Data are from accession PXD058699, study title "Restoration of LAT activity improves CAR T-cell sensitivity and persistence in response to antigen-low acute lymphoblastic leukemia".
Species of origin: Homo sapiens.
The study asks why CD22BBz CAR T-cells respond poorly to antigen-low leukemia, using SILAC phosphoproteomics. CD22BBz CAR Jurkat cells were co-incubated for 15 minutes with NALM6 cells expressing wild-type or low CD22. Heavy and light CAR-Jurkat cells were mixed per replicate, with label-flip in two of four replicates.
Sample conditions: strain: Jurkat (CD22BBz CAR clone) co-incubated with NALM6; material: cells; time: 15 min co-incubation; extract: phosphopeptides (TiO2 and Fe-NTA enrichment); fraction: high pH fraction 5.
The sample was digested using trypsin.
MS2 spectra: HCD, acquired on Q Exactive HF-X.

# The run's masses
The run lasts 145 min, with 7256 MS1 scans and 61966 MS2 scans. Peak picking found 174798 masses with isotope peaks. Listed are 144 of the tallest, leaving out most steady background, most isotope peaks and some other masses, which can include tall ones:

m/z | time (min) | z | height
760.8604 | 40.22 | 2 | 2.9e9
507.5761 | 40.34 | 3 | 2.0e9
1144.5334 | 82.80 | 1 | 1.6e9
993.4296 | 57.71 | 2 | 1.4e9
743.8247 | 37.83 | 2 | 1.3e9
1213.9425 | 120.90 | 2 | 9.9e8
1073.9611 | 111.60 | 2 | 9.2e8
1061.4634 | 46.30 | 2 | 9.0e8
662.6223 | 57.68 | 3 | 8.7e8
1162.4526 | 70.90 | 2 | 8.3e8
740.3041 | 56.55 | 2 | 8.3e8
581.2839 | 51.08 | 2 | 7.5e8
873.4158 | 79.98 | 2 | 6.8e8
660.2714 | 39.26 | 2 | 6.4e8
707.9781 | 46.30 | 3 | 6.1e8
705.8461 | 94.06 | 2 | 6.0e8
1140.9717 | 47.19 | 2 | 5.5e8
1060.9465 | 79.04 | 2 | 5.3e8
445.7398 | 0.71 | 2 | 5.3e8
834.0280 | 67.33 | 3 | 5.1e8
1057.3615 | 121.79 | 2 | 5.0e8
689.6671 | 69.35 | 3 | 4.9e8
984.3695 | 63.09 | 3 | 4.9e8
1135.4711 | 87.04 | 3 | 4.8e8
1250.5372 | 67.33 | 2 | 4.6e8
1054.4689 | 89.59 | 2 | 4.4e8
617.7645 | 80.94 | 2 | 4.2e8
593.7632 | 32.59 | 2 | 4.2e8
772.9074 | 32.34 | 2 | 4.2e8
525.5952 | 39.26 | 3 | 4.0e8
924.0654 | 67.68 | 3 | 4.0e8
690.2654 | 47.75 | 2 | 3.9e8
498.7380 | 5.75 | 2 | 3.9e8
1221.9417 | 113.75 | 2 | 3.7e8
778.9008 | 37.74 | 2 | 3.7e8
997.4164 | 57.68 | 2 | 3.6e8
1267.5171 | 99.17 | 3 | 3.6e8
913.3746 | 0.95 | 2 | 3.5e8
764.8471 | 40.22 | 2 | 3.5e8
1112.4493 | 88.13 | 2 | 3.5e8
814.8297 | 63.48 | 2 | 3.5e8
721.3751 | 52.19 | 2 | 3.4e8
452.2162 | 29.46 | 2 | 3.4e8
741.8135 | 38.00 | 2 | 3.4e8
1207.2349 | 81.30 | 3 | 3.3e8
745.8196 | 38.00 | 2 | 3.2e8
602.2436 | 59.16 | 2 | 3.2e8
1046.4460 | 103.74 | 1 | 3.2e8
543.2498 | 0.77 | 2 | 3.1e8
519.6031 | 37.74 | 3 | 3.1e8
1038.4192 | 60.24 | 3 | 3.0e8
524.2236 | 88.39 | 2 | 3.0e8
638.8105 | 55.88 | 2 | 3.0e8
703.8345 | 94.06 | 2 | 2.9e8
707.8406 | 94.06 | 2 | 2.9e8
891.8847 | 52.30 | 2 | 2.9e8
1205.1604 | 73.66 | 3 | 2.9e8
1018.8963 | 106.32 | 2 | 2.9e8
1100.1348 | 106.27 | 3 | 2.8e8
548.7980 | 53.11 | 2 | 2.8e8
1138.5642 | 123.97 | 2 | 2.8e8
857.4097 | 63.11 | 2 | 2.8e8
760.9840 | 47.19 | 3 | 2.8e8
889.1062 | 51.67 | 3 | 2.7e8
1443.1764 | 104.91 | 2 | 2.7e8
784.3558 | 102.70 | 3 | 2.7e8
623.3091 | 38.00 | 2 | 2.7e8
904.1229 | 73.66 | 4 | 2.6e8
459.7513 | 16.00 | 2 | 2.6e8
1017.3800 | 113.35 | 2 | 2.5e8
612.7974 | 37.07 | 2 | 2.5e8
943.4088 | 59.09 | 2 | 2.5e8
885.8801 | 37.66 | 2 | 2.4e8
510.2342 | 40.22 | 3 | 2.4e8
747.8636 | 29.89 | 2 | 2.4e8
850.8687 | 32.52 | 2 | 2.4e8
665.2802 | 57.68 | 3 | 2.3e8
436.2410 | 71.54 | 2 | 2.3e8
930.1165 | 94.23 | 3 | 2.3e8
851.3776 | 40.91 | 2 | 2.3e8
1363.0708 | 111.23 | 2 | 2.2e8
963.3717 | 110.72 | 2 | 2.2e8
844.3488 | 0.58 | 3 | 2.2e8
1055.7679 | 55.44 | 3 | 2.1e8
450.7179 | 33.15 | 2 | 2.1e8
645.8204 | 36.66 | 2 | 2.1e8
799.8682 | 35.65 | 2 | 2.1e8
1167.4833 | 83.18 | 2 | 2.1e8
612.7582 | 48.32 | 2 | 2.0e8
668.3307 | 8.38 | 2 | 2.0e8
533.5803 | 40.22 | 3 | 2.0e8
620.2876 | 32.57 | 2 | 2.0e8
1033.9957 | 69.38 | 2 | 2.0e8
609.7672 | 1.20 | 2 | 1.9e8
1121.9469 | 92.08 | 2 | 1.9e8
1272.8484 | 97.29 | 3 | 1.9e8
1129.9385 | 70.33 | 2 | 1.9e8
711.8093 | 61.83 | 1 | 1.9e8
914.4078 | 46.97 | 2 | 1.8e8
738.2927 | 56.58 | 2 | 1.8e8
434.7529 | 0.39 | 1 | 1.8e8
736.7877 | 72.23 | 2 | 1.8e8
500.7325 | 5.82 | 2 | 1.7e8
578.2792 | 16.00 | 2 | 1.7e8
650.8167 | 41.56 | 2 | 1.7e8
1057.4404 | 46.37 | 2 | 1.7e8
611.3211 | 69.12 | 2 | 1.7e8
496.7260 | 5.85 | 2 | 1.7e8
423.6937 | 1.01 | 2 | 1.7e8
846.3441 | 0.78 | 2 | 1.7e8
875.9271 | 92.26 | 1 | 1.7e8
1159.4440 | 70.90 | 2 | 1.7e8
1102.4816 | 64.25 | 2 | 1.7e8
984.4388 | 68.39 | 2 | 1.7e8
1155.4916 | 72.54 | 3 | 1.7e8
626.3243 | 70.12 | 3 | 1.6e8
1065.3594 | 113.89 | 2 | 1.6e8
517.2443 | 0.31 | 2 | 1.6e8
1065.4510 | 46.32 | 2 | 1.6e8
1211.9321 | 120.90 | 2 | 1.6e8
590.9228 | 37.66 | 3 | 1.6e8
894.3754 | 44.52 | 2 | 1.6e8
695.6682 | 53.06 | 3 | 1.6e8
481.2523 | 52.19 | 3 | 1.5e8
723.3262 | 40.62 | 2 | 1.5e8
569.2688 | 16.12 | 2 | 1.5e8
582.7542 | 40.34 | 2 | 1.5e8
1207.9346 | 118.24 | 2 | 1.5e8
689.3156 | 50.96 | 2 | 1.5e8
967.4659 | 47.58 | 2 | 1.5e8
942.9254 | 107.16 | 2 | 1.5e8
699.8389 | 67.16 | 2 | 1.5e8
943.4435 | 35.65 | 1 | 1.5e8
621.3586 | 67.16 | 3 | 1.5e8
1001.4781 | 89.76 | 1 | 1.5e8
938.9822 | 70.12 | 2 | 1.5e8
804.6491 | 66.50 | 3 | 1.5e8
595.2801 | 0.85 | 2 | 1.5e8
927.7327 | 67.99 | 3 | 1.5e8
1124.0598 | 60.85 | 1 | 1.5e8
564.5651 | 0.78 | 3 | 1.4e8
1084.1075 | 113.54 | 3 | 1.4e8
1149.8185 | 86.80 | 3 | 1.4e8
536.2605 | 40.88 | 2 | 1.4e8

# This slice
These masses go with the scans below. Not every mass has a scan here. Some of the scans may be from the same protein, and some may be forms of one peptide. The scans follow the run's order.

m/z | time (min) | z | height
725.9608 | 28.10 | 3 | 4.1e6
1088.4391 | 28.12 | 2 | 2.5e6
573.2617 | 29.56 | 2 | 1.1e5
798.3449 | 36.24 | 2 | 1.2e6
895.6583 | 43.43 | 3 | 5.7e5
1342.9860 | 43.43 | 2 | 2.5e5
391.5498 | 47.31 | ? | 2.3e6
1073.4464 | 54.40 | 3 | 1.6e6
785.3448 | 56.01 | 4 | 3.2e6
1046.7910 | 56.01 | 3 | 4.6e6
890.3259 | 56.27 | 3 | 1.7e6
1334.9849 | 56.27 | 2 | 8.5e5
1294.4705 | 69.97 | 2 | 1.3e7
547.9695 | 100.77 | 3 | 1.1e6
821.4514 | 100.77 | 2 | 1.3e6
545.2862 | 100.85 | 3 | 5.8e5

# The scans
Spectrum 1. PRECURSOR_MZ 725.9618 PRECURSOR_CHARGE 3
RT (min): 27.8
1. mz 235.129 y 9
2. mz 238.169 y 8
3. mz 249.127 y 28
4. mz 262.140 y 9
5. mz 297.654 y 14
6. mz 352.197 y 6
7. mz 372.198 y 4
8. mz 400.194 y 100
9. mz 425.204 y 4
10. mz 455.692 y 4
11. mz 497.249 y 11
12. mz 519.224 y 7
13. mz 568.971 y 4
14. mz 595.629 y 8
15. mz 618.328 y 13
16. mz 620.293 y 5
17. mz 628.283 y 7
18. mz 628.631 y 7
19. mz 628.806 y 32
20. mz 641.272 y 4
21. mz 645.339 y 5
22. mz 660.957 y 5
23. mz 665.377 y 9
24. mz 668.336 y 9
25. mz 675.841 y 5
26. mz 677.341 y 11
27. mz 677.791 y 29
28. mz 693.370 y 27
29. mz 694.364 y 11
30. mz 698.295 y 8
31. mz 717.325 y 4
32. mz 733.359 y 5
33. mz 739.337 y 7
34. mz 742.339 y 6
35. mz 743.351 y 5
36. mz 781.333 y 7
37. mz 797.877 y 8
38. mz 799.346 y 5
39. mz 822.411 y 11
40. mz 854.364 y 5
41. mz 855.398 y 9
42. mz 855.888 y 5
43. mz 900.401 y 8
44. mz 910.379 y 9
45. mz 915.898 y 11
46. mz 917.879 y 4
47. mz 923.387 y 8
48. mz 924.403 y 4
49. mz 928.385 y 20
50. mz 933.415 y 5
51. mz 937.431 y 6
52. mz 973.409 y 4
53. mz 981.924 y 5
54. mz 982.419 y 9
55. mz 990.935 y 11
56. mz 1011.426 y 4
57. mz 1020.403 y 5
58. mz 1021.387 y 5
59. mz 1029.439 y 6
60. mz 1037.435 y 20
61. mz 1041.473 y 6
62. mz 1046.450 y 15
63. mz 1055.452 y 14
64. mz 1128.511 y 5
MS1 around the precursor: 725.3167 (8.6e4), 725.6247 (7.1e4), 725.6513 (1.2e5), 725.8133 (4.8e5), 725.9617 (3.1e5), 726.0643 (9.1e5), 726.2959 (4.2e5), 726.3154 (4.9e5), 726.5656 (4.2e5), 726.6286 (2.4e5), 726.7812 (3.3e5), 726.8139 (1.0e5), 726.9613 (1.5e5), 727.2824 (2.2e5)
Labelled peaks: 238.17 y2 +SK[Label:2H(4)], 739.34 y6, 854.36 y7 +D, 352.20 b3 +TLH, 641.27 b5 +C[Carbamidomethyl]E, 698.30 b6 +G, 799.35 b7 +T, 928.39 b8 +E, 1041.47 b9 +I, 923.39 y8-H3PO4, 1037.44 y9-H3PO4, 519.22 y9-H3PO4++, 781.33 b7-H2O, 910.38 b8-H2O, 455.69 b8-H2O++
First choice: TLHC[Carbamidomethyl]EGTEINS[Phospho]DDEQESK[Label:2H(4)]
How sure: 0.99
Not ruled out: none found
Protein: Condensin complex subunit 3 (NCAPG, Q9BPX3)

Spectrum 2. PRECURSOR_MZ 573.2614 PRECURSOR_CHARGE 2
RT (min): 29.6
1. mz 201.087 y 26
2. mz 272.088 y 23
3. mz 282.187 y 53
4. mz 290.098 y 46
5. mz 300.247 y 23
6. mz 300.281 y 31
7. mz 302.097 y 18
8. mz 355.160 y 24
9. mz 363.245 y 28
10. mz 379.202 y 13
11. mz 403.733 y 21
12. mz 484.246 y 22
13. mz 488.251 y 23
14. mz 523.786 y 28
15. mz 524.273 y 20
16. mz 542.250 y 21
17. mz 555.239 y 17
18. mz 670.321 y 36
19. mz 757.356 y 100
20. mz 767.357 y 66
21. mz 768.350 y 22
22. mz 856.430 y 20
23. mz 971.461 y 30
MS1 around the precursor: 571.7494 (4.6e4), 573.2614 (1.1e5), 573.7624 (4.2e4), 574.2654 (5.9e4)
Labelled peaks: 282.19 y2 +TR[Label:13C(6)], 484.25 y4 +SD, 670.32 y5 +W, 757.36 y6 +S, 856.43 y7 +V, 971.46 y8 +D, 290.10 b3 +SSD, 379.20 y3-H2O, 272.09 b3-H2O
First choice: SSDVSWSDTR[Label:13C(6)]
How sure: 0.99
Not ruled out: none found
Protein: Transcription elongation regulator 1 (TCERG1, O14776)

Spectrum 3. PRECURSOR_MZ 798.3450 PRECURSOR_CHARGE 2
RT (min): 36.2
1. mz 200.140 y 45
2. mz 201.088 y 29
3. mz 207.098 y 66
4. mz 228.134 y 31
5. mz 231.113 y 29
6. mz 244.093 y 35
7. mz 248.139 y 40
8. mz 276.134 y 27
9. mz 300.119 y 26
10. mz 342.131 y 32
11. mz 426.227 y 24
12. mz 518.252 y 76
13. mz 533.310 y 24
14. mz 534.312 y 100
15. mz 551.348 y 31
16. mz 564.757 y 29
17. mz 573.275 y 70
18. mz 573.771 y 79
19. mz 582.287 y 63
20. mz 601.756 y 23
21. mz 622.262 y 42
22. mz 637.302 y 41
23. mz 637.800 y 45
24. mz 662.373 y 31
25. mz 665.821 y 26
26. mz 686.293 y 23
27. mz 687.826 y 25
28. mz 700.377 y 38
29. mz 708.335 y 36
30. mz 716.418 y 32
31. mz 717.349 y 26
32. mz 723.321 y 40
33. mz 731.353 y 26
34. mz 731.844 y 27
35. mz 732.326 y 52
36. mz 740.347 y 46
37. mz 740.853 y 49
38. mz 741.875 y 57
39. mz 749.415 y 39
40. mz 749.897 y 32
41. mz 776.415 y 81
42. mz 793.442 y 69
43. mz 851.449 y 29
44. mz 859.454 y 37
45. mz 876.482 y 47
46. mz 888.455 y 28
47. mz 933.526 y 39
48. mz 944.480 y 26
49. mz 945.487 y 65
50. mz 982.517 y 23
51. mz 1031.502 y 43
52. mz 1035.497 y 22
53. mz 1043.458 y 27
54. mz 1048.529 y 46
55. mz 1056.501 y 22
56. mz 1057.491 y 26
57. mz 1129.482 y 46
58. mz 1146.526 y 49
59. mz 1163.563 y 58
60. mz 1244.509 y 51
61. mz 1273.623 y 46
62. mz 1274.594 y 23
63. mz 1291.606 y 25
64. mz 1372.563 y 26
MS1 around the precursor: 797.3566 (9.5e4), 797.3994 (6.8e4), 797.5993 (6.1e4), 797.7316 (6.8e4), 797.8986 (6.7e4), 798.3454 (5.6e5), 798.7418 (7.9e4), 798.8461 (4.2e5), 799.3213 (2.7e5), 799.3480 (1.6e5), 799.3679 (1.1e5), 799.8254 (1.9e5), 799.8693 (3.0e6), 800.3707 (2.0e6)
Labelled peaks: 207.10 y2 +TS, 276.13 b2 +QF, 551.35 b4 +LR[Label:13C(6)], 793.44 b6 +QN, 534.31 b4-NH3, 662.37 b5-NH3, 776.42 b6-NH3, 876.48 b7-H3PO4, 1048.53 b9-H3PO4, 1129.48 b9-NH3, 564.76 b9-H2O++, 1163.56 b10-H3PO4, 1244.51 b10-NH3, 582.29 b10-H3PO4++, 622.26 b10-H2O++, 1291.61 b11-H3PO4, 1372.56 b11-NH3, 686.29 b11-H2O++, 248.14 a2
First choice: QFLR[Label:13C(6)]QNT[Phospho]GDDQTS
How sure: 0.99
Not ruled out: none found
Protein: Golgi apparatus membrane protein TVP23 homolog B (TVP23B, Q9NYZ1)

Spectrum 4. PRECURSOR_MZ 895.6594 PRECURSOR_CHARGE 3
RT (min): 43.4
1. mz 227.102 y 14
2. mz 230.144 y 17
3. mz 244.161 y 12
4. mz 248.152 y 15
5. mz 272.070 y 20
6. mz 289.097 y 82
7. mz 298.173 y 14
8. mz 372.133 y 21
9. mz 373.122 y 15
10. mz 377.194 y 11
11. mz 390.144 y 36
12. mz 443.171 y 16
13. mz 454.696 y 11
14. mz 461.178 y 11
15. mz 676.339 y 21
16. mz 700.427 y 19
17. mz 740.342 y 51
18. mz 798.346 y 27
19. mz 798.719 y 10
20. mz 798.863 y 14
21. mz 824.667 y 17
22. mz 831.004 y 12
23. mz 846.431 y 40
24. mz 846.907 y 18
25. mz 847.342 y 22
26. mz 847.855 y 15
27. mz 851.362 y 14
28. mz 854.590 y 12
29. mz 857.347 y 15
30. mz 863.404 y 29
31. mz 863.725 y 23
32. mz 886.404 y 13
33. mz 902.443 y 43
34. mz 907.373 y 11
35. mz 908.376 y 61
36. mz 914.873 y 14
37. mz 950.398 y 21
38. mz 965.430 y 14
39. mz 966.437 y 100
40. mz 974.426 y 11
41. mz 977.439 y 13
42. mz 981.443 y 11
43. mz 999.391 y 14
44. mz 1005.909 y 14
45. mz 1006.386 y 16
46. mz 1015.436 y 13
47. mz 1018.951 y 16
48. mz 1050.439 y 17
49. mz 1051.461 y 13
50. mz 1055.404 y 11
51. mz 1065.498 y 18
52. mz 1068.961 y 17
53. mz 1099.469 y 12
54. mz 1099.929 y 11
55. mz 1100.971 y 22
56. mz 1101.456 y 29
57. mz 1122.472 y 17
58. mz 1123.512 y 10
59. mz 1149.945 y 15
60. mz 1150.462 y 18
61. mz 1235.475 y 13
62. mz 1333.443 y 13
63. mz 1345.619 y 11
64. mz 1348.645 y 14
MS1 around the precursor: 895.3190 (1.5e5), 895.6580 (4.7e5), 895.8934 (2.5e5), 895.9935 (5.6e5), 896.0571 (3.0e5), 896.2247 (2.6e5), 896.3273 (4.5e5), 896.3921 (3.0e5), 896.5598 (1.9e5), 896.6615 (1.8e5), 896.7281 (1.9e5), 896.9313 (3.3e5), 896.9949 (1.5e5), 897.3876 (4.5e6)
Labelled peaks: 298.17 y2 +M[Oxidation]K[Label:2H(4)], 740.34 y6, 966.44 y8 +PE, 1065.50 y9 +V, 289.10 b2 +C[Carbamidomethyl]Q, 390.14 b3 +T, 461.18 b4 +A, 676.34 y6-CH4SO, 902.44 y8-CH4SO, 999.39 y17-H3PO4++, 1149.95 y20-H3PO4++, 272.07 b2-NH3, 372.13 b3-H2O, 373.12 b3-NH3, 443.17 b4-H2O
First choice: C[Carbamidomethyl]QTAEADS[Phospho]ES[Phospho]DHEVPEPESEM[Oxidation]K[Label:2H(4)]
How sure: 0.90
Not ruled out: none found
Protein: Condensin complex subunit 3 (NCAPG, Q9BPX3)

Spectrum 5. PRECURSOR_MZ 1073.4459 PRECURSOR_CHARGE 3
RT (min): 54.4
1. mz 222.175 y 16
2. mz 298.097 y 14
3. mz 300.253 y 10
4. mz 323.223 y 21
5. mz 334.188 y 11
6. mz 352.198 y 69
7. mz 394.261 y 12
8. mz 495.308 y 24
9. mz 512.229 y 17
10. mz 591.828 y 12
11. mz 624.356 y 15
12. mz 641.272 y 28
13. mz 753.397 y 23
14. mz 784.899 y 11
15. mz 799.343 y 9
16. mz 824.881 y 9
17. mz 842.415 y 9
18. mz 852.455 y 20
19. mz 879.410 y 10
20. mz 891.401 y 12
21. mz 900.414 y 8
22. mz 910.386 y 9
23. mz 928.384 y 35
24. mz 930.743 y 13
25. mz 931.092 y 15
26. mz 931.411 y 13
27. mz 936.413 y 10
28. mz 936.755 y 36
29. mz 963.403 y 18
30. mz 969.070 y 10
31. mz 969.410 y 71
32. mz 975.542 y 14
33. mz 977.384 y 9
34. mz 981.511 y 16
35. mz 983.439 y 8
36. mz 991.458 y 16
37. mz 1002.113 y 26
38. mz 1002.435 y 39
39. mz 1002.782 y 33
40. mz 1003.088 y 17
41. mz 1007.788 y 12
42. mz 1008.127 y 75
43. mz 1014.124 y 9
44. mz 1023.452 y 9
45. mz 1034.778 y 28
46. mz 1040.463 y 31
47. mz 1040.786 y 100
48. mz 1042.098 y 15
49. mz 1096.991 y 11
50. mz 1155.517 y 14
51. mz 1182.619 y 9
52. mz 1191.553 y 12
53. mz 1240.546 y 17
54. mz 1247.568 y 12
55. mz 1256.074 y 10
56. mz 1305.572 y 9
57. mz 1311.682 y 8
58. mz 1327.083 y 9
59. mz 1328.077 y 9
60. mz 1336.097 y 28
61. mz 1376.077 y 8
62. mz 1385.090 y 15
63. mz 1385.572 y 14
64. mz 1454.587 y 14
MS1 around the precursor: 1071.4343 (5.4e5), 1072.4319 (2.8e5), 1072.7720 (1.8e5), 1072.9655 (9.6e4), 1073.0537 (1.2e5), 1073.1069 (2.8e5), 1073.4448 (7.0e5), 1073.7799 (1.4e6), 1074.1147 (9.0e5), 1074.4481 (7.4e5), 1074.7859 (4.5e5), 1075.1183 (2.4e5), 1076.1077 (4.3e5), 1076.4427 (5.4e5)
Relative to scan 1, this peptide measures about 1042.45 Da heavier. The peaks in common include that scan's b3, b5, b7 and b8.
Labelled peaks: 222.18 y2 +AK[Label:2H(4)], 323.22 y3 +T, 394.26 y4 +A, 495.31 y5 +T, 624.36 y6 +E, 753.40 y7 +E, 852.46 y8 +V, 981.51 y9 +E, 891.40 y15++, 352.20 b3 +TLH, 512.23 b4 +C[Carbamidomethyl], 641.27 b5 +E, 799.34 b7 +GT, 928.38 b8 +E, 1155.52 b10 +IN, 591.83 y11-H3PO4++, 1311.68 y12-H3PO4, 784.90 y14-H3PO4++, 824.88 y14-H2O++, 842.42 y15-H3PO4++, 1096.99 y19-H3PO4++, 1240.55 y22-H3PO4++, 1385.09 y24-H3PO4++, 334.19 b3-H2O, 1023.45 b9-H2O, 1454.59 b13-H3PO4, 1040.79 precursor-H3PO4+++, 298.10 int. HC[Carbamidomethyl]
First choice: TLHC[Carbamidomethyl]EGTEINS[Phospho]DDEQES[Phospho]K[Label:2H(4)]EVEETATAK[Label:2H(4)]
How sure: 0.99
Not ruled out: none found
Protein: Condensin complex subunit 3 (NCAPG, Q9BPX3)

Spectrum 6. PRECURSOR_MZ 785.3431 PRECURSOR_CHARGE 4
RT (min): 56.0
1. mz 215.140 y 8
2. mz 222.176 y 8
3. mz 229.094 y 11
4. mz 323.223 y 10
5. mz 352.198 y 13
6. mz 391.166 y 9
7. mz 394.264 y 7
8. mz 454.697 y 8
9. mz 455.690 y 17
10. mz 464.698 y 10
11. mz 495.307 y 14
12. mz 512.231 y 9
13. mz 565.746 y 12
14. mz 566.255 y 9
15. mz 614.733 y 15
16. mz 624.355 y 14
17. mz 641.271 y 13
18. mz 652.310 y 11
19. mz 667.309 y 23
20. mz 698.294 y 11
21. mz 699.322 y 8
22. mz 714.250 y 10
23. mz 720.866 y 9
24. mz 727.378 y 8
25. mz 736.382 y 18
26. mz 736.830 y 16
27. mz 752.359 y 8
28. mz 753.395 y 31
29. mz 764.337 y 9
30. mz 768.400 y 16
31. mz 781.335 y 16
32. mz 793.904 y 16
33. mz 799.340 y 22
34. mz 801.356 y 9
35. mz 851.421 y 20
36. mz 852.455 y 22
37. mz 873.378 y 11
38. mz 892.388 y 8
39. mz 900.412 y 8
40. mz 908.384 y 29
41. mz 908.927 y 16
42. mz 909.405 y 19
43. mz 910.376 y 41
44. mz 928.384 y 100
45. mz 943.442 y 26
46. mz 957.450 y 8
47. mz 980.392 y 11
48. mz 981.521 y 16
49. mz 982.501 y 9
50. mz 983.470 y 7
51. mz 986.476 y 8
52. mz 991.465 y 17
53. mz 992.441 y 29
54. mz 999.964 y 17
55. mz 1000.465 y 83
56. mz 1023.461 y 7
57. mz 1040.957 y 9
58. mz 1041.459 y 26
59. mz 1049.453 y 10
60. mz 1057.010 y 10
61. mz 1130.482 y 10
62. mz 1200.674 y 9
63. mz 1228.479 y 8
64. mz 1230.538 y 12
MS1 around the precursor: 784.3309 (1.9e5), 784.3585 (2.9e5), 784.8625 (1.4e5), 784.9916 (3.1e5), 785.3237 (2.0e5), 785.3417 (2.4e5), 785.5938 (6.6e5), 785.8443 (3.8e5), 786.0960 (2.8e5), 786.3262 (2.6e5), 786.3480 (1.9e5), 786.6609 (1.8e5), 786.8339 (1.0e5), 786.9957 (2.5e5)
Compared with scan 5, this peptide measures about 79.97 Da lighter. Shared peaks include scan 5's y2, y3, y4, y5, y6, y7, y8 and y9. Shifted by that mass, divided by the ion's charge: that scan's y15++ to 851.42.
Labelled peaks: 222.18 y2 +AK[Label:2H(4)], 323.22 y3 +T, 394.26 y4 +A, 495.31 y5 +T, 624.36 y6 +E, 753.40 y7 +E, 852.46 y8 +V, 981.52 y9 +E, 1200.67 y11 +SK[Label:2H(4)], 793.90 y14++ +EQE, 851.42 y15++ +D, 908.93 y16++ +D, 992.44 y17++ +S[Phospho], 1049.45 y18++ +N, 215.14 b2 +TL, 352.20 b3 +H, 512.23 b4 +C[Carbamidomethyl], 641.27 b5 +E, 698.29 b6 +G, 799.34 b7 +T, 928.38 b8 +E, 464.70 b8++, 1041.46 b9 +I, 720.87 y13-NH3++, 900.41 y16-NH3++, 943.44 y17-H3PO4++, 1000.47 y18-H3PO4++, 1040.96 y18-NH3++, 1057.01 y19-H3PO4++, 781.34 b7-H2O, 391.17 b7-H2O++, 910.38 b8-H2O, 455.69 b8-H2O++, 1023.46 b9-H2O
First choice: TLHC[Carbamidomethyl]EGTEINS[Phospho]DDEQESK[Label:2H(4)]EVEETATAK[Label:2H(4)]
How sure: 0.98
Not ruled out: none found
Protein: Condensin complex subunit 3 (NCAPG, Q9BPX3)

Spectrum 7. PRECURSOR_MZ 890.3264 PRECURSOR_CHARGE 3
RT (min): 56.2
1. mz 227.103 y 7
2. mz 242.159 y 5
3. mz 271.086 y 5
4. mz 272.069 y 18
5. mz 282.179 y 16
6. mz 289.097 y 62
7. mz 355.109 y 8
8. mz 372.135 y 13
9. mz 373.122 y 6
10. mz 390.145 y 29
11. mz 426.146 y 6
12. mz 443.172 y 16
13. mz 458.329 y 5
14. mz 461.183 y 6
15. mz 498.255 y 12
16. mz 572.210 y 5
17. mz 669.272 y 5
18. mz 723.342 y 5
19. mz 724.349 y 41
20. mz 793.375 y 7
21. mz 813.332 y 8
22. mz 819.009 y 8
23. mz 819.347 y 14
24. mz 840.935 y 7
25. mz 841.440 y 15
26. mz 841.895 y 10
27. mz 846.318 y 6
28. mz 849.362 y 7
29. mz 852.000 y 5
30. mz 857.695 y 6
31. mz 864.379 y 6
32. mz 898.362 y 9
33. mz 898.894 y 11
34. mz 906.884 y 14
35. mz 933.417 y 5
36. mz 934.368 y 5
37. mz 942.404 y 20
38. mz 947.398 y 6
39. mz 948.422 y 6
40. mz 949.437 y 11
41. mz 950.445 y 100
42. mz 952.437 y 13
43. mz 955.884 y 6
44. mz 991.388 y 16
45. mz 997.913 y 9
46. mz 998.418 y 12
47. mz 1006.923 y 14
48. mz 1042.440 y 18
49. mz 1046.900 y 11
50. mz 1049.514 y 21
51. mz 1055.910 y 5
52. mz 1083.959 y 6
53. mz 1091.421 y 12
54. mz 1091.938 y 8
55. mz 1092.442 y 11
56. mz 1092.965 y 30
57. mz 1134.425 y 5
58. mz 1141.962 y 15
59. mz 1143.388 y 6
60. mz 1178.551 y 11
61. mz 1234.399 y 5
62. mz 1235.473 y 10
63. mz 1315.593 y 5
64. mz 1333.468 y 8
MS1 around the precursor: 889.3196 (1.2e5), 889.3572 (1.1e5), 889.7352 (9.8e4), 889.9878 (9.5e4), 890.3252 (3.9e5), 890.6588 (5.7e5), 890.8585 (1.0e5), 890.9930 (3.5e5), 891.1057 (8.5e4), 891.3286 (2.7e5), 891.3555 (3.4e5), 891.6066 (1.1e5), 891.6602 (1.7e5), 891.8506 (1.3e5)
Against scan 4, the neutral mass is about 16.00 Da lighter. Shared peaks include that scan's b2, b3 and b4. Shifted by that mass: scan 4's y2 to 282.18, y6 to 724.35, y8 to 950.45, y9 to 1049.51.
Labelled peaks: 282.18 y2 +MK[Label:2H(4)], 498.26 y4 +SE, 724.35 y6 +PE, 950.45 y8 +PE, 1049.51 y9 +V, 1178.55 y10 +E, 289.10 b2 +C[Carbamidomethyl]Q, 390.15 b3 +T, 461.18 b4 +A, 933.42 y8-NH3, 898.36 y15-H3PO4++, 991.39 y17-H3PO4++, 1055.91 y18-H3PO4++, 1091.42 y19-H3PO4++, 1141.96 y20-H3PO4++, 271.09 b2-H2O, 272.07 b2-NH3, 372.14 b3-H2O, 373.12 b3-NH3, 443.17 b4-H2O, 572.21 b5-H2O, 227.10 int. PE, 669.27 int. PEPESE
First choice: C[Carbamidomethyl]QTAEADS[Phospho]ES[Phospho]DHEVPEPESEMK[Label:2H(4)]
How sure: 0.99
Not ruled out: none found
Protein: Condensin complex subunit 3 (NCAPG, Q9BPX3)

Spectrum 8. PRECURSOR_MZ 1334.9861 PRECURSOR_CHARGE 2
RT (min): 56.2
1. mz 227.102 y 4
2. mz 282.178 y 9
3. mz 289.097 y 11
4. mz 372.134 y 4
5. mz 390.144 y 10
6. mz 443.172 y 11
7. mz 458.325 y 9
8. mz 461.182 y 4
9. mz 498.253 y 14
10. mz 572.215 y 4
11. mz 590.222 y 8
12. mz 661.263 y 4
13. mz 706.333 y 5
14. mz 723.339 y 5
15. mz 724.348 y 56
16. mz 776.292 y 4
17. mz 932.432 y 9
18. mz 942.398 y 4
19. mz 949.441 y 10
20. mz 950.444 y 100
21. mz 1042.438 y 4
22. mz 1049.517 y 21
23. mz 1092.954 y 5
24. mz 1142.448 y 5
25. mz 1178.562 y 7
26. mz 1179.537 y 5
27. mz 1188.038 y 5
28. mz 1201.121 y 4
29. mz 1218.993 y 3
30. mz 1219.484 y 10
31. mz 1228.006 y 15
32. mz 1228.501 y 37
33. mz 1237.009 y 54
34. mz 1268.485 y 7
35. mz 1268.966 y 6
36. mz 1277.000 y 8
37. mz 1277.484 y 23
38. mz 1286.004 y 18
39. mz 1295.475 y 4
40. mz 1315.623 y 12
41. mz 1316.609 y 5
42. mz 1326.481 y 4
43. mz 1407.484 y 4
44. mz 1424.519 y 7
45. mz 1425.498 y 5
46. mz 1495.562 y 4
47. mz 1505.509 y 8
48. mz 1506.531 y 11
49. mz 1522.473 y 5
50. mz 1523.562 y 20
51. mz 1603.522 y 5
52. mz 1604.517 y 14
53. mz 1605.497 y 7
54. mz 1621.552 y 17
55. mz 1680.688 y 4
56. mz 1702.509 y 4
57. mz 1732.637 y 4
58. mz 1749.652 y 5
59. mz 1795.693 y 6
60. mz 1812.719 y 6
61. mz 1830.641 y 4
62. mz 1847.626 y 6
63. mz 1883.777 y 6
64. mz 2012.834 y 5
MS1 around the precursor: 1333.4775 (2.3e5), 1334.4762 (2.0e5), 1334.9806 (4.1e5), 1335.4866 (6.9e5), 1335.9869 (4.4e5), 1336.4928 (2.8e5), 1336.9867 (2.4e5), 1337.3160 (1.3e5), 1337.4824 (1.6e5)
Same neutral mass as scan 7, in a different charge state and at about the same time. The peaks in common include scan 7's b3, b4, y2, y4, y6, y8, y9 and y10.
Labelled peaks: 282.18 y2 +MK[Label:2H(4)], 498.25 y4 +SE, 724.35 y6 +PE, 950.44 y8 +PE, 1049.52 y9 +V, 1178.56 y10 +E, 1315.62 y11 +H, 289.10 b2 +C[Carbamidomethyl]Q, 390.14 b3 +T, 461.18 b4 +A, 590.22 b5 +E, 661.26 b6 +A, 776.29 b7 +D, 706.33 y6-H2O, 932.43 y8-H2O, 1795.69 y15-H3PO4, 372.13 b3-H2O, 443.17 b4-H2O, 572.22 b5-H2O, 1522.47 b13-H3PO4, 1621.55 b14-H3PO4, 1702.51 b14-NH3, 1847.63 b16-H3PO4, 1286.00 precursor-H3PO4++, 1326.48 precursor-NH3++, 227.10 int. PE
First choice: C[Carbamidomethyl]QTAEADS[Phospho]ES[Phospho]DHEVPEPESEMK[Label:2H(4)]
How sure: 0.99
Not ruled out: none found
Protein: Condensin complex subunit 3 (NCAPG, Q9BPX3)

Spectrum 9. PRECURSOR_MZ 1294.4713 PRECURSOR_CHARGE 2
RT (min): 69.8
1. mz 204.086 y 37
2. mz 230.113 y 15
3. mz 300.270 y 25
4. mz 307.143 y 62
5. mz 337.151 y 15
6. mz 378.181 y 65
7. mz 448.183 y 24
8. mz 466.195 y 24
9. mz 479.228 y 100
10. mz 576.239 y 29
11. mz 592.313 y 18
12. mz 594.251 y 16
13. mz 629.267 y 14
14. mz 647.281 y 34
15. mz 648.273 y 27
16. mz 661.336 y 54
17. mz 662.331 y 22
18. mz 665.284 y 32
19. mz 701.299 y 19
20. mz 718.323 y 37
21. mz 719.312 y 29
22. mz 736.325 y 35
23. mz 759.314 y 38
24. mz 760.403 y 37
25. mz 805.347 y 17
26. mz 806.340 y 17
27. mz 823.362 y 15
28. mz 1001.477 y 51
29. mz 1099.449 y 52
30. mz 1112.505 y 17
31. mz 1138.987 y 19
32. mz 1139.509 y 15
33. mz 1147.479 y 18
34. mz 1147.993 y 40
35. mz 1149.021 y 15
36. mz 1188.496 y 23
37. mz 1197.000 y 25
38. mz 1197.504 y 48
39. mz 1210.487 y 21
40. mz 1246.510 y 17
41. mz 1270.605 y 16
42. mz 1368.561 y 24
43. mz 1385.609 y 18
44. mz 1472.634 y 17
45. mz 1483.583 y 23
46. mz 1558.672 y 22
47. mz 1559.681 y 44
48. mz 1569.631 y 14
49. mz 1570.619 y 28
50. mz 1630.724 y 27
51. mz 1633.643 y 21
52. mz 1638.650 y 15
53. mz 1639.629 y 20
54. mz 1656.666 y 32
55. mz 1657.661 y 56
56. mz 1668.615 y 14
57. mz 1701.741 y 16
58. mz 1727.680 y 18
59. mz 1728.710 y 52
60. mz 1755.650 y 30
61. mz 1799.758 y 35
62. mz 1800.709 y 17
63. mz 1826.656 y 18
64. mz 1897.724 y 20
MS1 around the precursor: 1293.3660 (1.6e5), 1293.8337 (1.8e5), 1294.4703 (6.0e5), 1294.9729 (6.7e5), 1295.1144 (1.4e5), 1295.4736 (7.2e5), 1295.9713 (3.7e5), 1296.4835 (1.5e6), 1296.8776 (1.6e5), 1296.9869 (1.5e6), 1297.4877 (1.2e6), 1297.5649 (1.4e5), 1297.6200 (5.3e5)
Labelled peaks: 307.14 y2 +C[Carbamidomethyl]K, 378.18 y3 +A, 479.23 y4 +T, 592.31 y5 +L, 759.31 y6 +S[Phospho], 466.20 b5, 594.25 b6 +Q, 665.28 b7 +A, 736.33 b8 +A, 823.36 b9 +S, 661.34 y6-H3PO4, 760.40 y7-H3PO4, 1099.45 y10-H3PO4, 448.18 b5-H2O, 576.24 b6-H2O, 647.28 b7-H2O, 718.32 b8-H2O, 805.35 b9-H2O, 806.34 b9-NH3, 230.11 int. TQ
First choice: GGSYTQAASSDS[Phospho]AQGS[Phospho]DVS[Phospho]LTAC[Carbamidomethyl]K
How sure: 0.50
Not ruled out: GGSYTQAASS[Phospho]DSAQGS[Phospho]DVS[Phospho]LTAC[Carbamidomethyl]K (confidence 0.30); GGSYTQAASS[Phospho]DS[Phospho]AQGSDVS[Phospho]LTAC[Carbamidomethyl]K (confidence 0.10); GGSYTQAAS[Phospho]SDSAQGS[Phospho]DVS[Phospho]LTAC[Carbamidomethyl]K (confidence 0.05)
Protein: HLA class I histocompatibility antigen, A alpha chain (HLA-A, P04439)

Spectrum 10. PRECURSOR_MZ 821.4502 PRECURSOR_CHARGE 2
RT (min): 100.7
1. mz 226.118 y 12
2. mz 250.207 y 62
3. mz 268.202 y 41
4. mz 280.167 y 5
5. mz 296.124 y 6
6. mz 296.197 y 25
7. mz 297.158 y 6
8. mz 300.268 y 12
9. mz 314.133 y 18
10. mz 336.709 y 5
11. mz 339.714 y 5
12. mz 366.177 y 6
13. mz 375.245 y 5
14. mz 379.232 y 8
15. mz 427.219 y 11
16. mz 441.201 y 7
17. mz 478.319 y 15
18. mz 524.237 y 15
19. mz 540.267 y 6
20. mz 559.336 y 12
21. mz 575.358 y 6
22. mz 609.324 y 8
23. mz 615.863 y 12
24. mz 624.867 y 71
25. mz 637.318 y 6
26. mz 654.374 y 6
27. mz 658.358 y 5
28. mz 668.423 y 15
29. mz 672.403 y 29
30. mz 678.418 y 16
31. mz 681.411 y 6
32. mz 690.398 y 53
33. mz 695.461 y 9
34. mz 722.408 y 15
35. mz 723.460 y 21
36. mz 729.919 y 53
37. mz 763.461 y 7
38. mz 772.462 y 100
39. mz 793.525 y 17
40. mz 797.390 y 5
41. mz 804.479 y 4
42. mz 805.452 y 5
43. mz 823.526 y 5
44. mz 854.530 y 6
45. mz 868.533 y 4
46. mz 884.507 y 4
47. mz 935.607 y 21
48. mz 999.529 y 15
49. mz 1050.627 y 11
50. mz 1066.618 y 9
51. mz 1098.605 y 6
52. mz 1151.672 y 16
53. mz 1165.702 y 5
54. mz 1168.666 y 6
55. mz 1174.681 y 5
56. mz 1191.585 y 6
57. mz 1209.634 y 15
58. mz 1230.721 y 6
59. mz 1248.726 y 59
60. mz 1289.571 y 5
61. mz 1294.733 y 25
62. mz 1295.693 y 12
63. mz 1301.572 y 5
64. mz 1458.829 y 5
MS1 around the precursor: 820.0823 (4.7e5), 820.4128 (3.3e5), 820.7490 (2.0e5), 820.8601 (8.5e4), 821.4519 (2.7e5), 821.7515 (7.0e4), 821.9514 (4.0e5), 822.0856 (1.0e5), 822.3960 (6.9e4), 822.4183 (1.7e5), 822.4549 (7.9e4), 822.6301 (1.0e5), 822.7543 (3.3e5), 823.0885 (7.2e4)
Labelled peaks: 250.21 y2 +VK[Label:2H(4)], 478.32 y4 +LD, 690.40 y6 +PD, 935.61 y8 +LK[Label:2H(4)], 1050.63 y9 +D, 1151.67 y10 +T, 1248.73 y11 +P, 624.87 y11++, 681.41 y12++ +L, 1230.72 y11-H2O, 615.86 y11-H2O++, 672.40 y12-H2O++, 296.20 b3-H3PO4, 609.32 b6-H3PO4, 722.41 b7-H3PO4, 854.53 b8-H3PO4, 1066.62 b10-H3PO4, 1294.73 b12-H3PO4, 366.18 a3, 772.46 precursor-H3PO4++, 296.12 int. PTD-H2O, 314.13 int. PTD, 427.22 int. LPTD, 441.20 int. PDLD, 540.27 int. PDLDV, 559.34 int. PTDLK[Label:2H(4)]
First choice: LS[Phospho]LPTDLK[Label:2H(4)]PDLDVK[Label:2H(4)]
How sure: 0.99
Not ruled out: none found
Protein: Syntaxin-binding protein 5 (STXBP5, Q5T5C0)

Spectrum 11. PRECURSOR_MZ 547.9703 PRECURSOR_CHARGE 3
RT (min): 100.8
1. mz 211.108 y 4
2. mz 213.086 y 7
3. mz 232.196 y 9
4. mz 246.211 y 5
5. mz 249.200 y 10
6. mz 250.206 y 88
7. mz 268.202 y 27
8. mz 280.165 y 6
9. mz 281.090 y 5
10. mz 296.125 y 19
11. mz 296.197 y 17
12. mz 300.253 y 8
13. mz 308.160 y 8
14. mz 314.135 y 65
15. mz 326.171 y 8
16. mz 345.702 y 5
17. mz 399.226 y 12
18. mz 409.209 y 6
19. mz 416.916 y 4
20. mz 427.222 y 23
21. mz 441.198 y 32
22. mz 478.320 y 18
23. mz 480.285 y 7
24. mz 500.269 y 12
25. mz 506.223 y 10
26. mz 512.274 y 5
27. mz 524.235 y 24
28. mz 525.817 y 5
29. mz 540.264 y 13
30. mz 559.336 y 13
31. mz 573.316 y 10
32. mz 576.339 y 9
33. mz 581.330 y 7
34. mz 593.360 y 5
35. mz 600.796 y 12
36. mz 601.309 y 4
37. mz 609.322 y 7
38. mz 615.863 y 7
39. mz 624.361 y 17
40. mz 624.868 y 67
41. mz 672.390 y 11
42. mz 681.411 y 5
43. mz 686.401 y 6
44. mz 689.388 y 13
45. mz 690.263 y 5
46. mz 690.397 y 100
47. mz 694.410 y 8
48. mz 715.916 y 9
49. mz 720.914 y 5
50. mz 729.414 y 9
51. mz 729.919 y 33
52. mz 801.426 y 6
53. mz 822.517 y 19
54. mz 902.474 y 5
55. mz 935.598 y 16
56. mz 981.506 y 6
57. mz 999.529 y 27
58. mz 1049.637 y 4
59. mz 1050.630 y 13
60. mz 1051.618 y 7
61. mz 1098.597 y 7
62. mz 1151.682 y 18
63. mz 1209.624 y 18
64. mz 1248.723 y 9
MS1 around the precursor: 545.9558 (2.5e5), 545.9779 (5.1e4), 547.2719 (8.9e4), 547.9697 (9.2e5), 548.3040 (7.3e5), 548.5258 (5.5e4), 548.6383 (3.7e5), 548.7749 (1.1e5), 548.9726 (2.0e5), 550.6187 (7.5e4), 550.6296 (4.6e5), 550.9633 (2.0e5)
Same neutral mass as scan 10, at another charge and at about the same time. Shared peaks include scan 10's y4, y6, y8, y9, y10, y11, y11++ and y12++.
Labelled peaks: 250.21 y2 +VK[Label:2H(4)], 478.32 y4 +LD, 690.40 y6 +PD, 345.70 y6++, 822.52 y7 +K[Label:2H(4)], 935.60 y8 +L, 1050.63 y9 +D, 525.82 y9++, 1151.68 y10 +T, 576.34 y10++, 1248.72 y11 +P, 624.87 y11++, 416.92 y11+++, 681.41 y12++ +L, 281.09 b2 +LS[Phospho], 232.20 y2-H2O, 672.39 y6-H2O, 615.86 y11-H2O++, 715.92 y13-H3PO4++, 296.20 b3-H3PO4, 609.32 b6-H3PO4, 213.09 int. PD, 246.21 int. LK[Label:2H(4)], 296.13 int. PTD-H2O, 314.14 int. PTD, 326.17 int. PDL, 427.22 int. LPTD, 441.20 int. PDLD, 540.26 int. PDLDV, 559.34 int. PTDLK[Label:2H(4)]
First choice: LS[Phospho]LPTDLK[Label:2H(4)]PDLDVK[Label:2H(4)]
How sure: 0.99
Not ruled out: none found
Protein: Syntaxin-binding protein 5 (STXBP5, Q5T5C0)

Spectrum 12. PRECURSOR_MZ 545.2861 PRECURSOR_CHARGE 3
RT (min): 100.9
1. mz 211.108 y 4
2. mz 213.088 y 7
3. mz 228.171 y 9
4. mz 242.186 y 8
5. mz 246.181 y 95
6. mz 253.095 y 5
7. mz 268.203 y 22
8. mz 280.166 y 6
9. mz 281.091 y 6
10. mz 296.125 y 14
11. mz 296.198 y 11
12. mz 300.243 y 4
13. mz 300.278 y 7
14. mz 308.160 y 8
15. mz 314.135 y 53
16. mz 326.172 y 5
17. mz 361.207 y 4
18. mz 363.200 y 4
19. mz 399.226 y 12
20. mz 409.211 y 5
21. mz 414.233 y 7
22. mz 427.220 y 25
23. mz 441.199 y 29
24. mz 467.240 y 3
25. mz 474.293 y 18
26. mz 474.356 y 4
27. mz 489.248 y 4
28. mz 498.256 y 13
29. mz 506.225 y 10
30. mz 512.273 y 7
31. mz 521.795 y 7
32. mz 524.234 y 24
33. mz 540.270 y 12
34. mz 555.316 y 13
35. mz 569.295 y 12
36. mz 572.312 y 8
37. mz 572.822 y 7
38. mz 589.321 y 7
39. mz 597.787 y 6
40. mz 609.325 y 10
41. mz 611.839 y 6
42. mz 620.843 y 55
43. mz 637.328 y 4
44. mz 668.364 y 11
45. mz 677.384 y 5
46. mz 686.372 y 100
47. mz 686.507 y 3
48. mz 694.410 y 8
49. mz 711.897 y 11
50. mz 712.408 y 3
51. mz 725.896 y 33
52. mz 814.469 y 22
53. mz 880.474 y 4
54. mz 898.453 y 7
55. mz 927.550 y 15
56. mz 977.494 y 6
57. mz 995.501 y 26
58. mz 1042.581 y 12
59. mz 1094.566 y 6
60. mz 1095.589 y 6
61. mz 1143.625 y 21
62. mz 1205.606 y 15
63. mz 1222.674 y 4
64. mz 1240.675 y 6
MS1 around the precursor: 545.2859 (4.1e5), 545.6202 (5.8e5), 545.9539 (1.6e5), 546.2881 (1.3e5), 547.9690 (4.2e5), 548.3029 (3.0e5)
Relative to scan 10, the neutral mass is about 8.05 Da lighter. Shifted by that mass, divided by the ion's charge: that scan's y8 to 927.55, y9 to 1042.58, y10 to 1143.63, y11 to 1240.68, y11++ to 620.84.
Labelled peaks: 246.18 y2 +VK, 361.21 y3 +D, 474.29 y4 +L, 589.32 y5 +D, 686.37 y6 +P, 814.47 y7 +K, 927.55 y8 +L, 1042.58 y9 +D, 521.80 y9++, 1143.63 y10 +T, 572.31 y10++, 1240.68 y11 +P, 620.84 y11++, 414.23 y11+++, 677.38 y12++ +L, 281.09 b2 +LS[Phospho], 637.33 b11++, 228.17 y2-H2O, 668.36 y6-H2O, 399.23 y7-NH3++, 1222.67 y11-H2O, 611.84 y11-H2O++, 711.90 y13-H3PO4++, 296.20 b3-H3PO4, 609.33 b6-H3PO4, 253.10 a2, 213.09 int. PD, 242.19 int. LK, 296.13 int. PTD-H2O, 314.14 int. PTD, 326.17 int. PDL, 427.22 int. LPTD, 441.20 int. PDLD, 540.27 int. PDLDV, 555.32 int. PTDLK
First choice: LS[Phospho]LPTDLKPDLDVK
How sure: 0.99
Not ruled out: none found
Protein: Syntaxin-binding protein 5 (STXBP5, Q5T5C0)

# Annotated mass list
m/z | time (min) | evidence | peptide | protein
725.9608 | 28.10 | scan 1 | TLHC[Carbamidomethyl]EGTEINS[Phospho]DDEQESK[Label:2H(4)] | NCAPG
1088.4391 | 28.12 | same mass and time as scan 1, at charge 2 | TLHC[Carbamidomethyl]EGTEINS[Phospho]DDEQESK[Label:2H(4)] | NCAPG
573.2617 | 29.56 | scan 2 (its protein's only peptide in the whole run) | SSDVSWSDTR[Label:13C(6)] | TCERG1 (rests on one peptide)
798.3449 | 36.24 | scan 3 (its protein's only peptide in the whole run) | QFLR[Label:13C(6)]QNT[Phospho]GDDQTS | TVP23B (rests on one peptide)
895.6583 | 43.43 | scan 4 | C[Carbamidomethyl]QTAEADS[Phospho]ES[Phospho]DHEVPEPESEM[Oxidation]K[Label:2H(4)] | NCAPG
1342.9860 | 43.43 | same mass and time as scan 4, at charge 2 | C[Carbamidomethyl]QTAEADS[Phospho]ES[Phospho]DHEVPEPESEM[Oxidation]K[Label:2H(4)] | NCAPG
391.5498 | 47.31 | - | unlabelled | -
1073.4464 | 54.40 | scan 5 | TLHC[Carbamidomethyl]EGTEINS[Phospho]DDEQES[Phospho]K[Label:2H(4)]EVEETATAK[Label:2H(4)] | NCAPG
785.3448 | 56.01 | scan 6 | TLHC[Carbamidomethyl]EGTEINS[Phospho]DDEQESK[Label:2H(4)]EVEETATAK[Label:2H(4)] | NCAPG
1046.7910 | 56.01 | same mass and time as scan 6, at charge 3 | TLHC[Carbamidomethyl]EGTEINS[Phospho]DDEQESK[Label:2H(4)]EVEETATAK[Label:2H(4)] | NCAPG
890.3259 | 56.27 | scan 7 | C[Carbamidomethyl]QTAEADS[Phospho]ES[Phospho]DHEVPEPESEMK[Label:2H(4)] | NCAPG
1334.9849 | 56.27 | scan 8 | C[Carbamidomethyl]QTAEADS[Phospho]ES[Phospho]DHEVPEPESEMK[Label:2H(4)] | NCAPG
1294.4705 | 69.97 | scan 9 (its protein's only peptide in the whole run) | GGSYTQAASSDS[Phospho]AQGS[Phospho]DVS[Phospho]LTAC[Carbamidomethyl]K (site uncertain) | HLA-A (rests on one peptide)
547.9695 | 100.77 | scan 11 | LS[Phospho]LPTDLK[Label:2H(4)]PDLDVK[Label:2H(4)] | STXBP5
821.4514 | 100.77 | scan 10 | LS[Phospho]LPTDLK[Label:2H(4)]PDLDVK[Label:2H(4)] | STXBP5
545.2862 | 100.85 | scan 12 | LS[Phospho]LPTDLKPDLDVK | STXBP5

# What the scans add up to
- Scans 1, 4, 5, 6, 7 and 8: 3 peptides of Condensin complex subunit 3 (NCAPG, Q9BPX3). These scans cover residues 664-690 and 966-987 of its 1015 residues.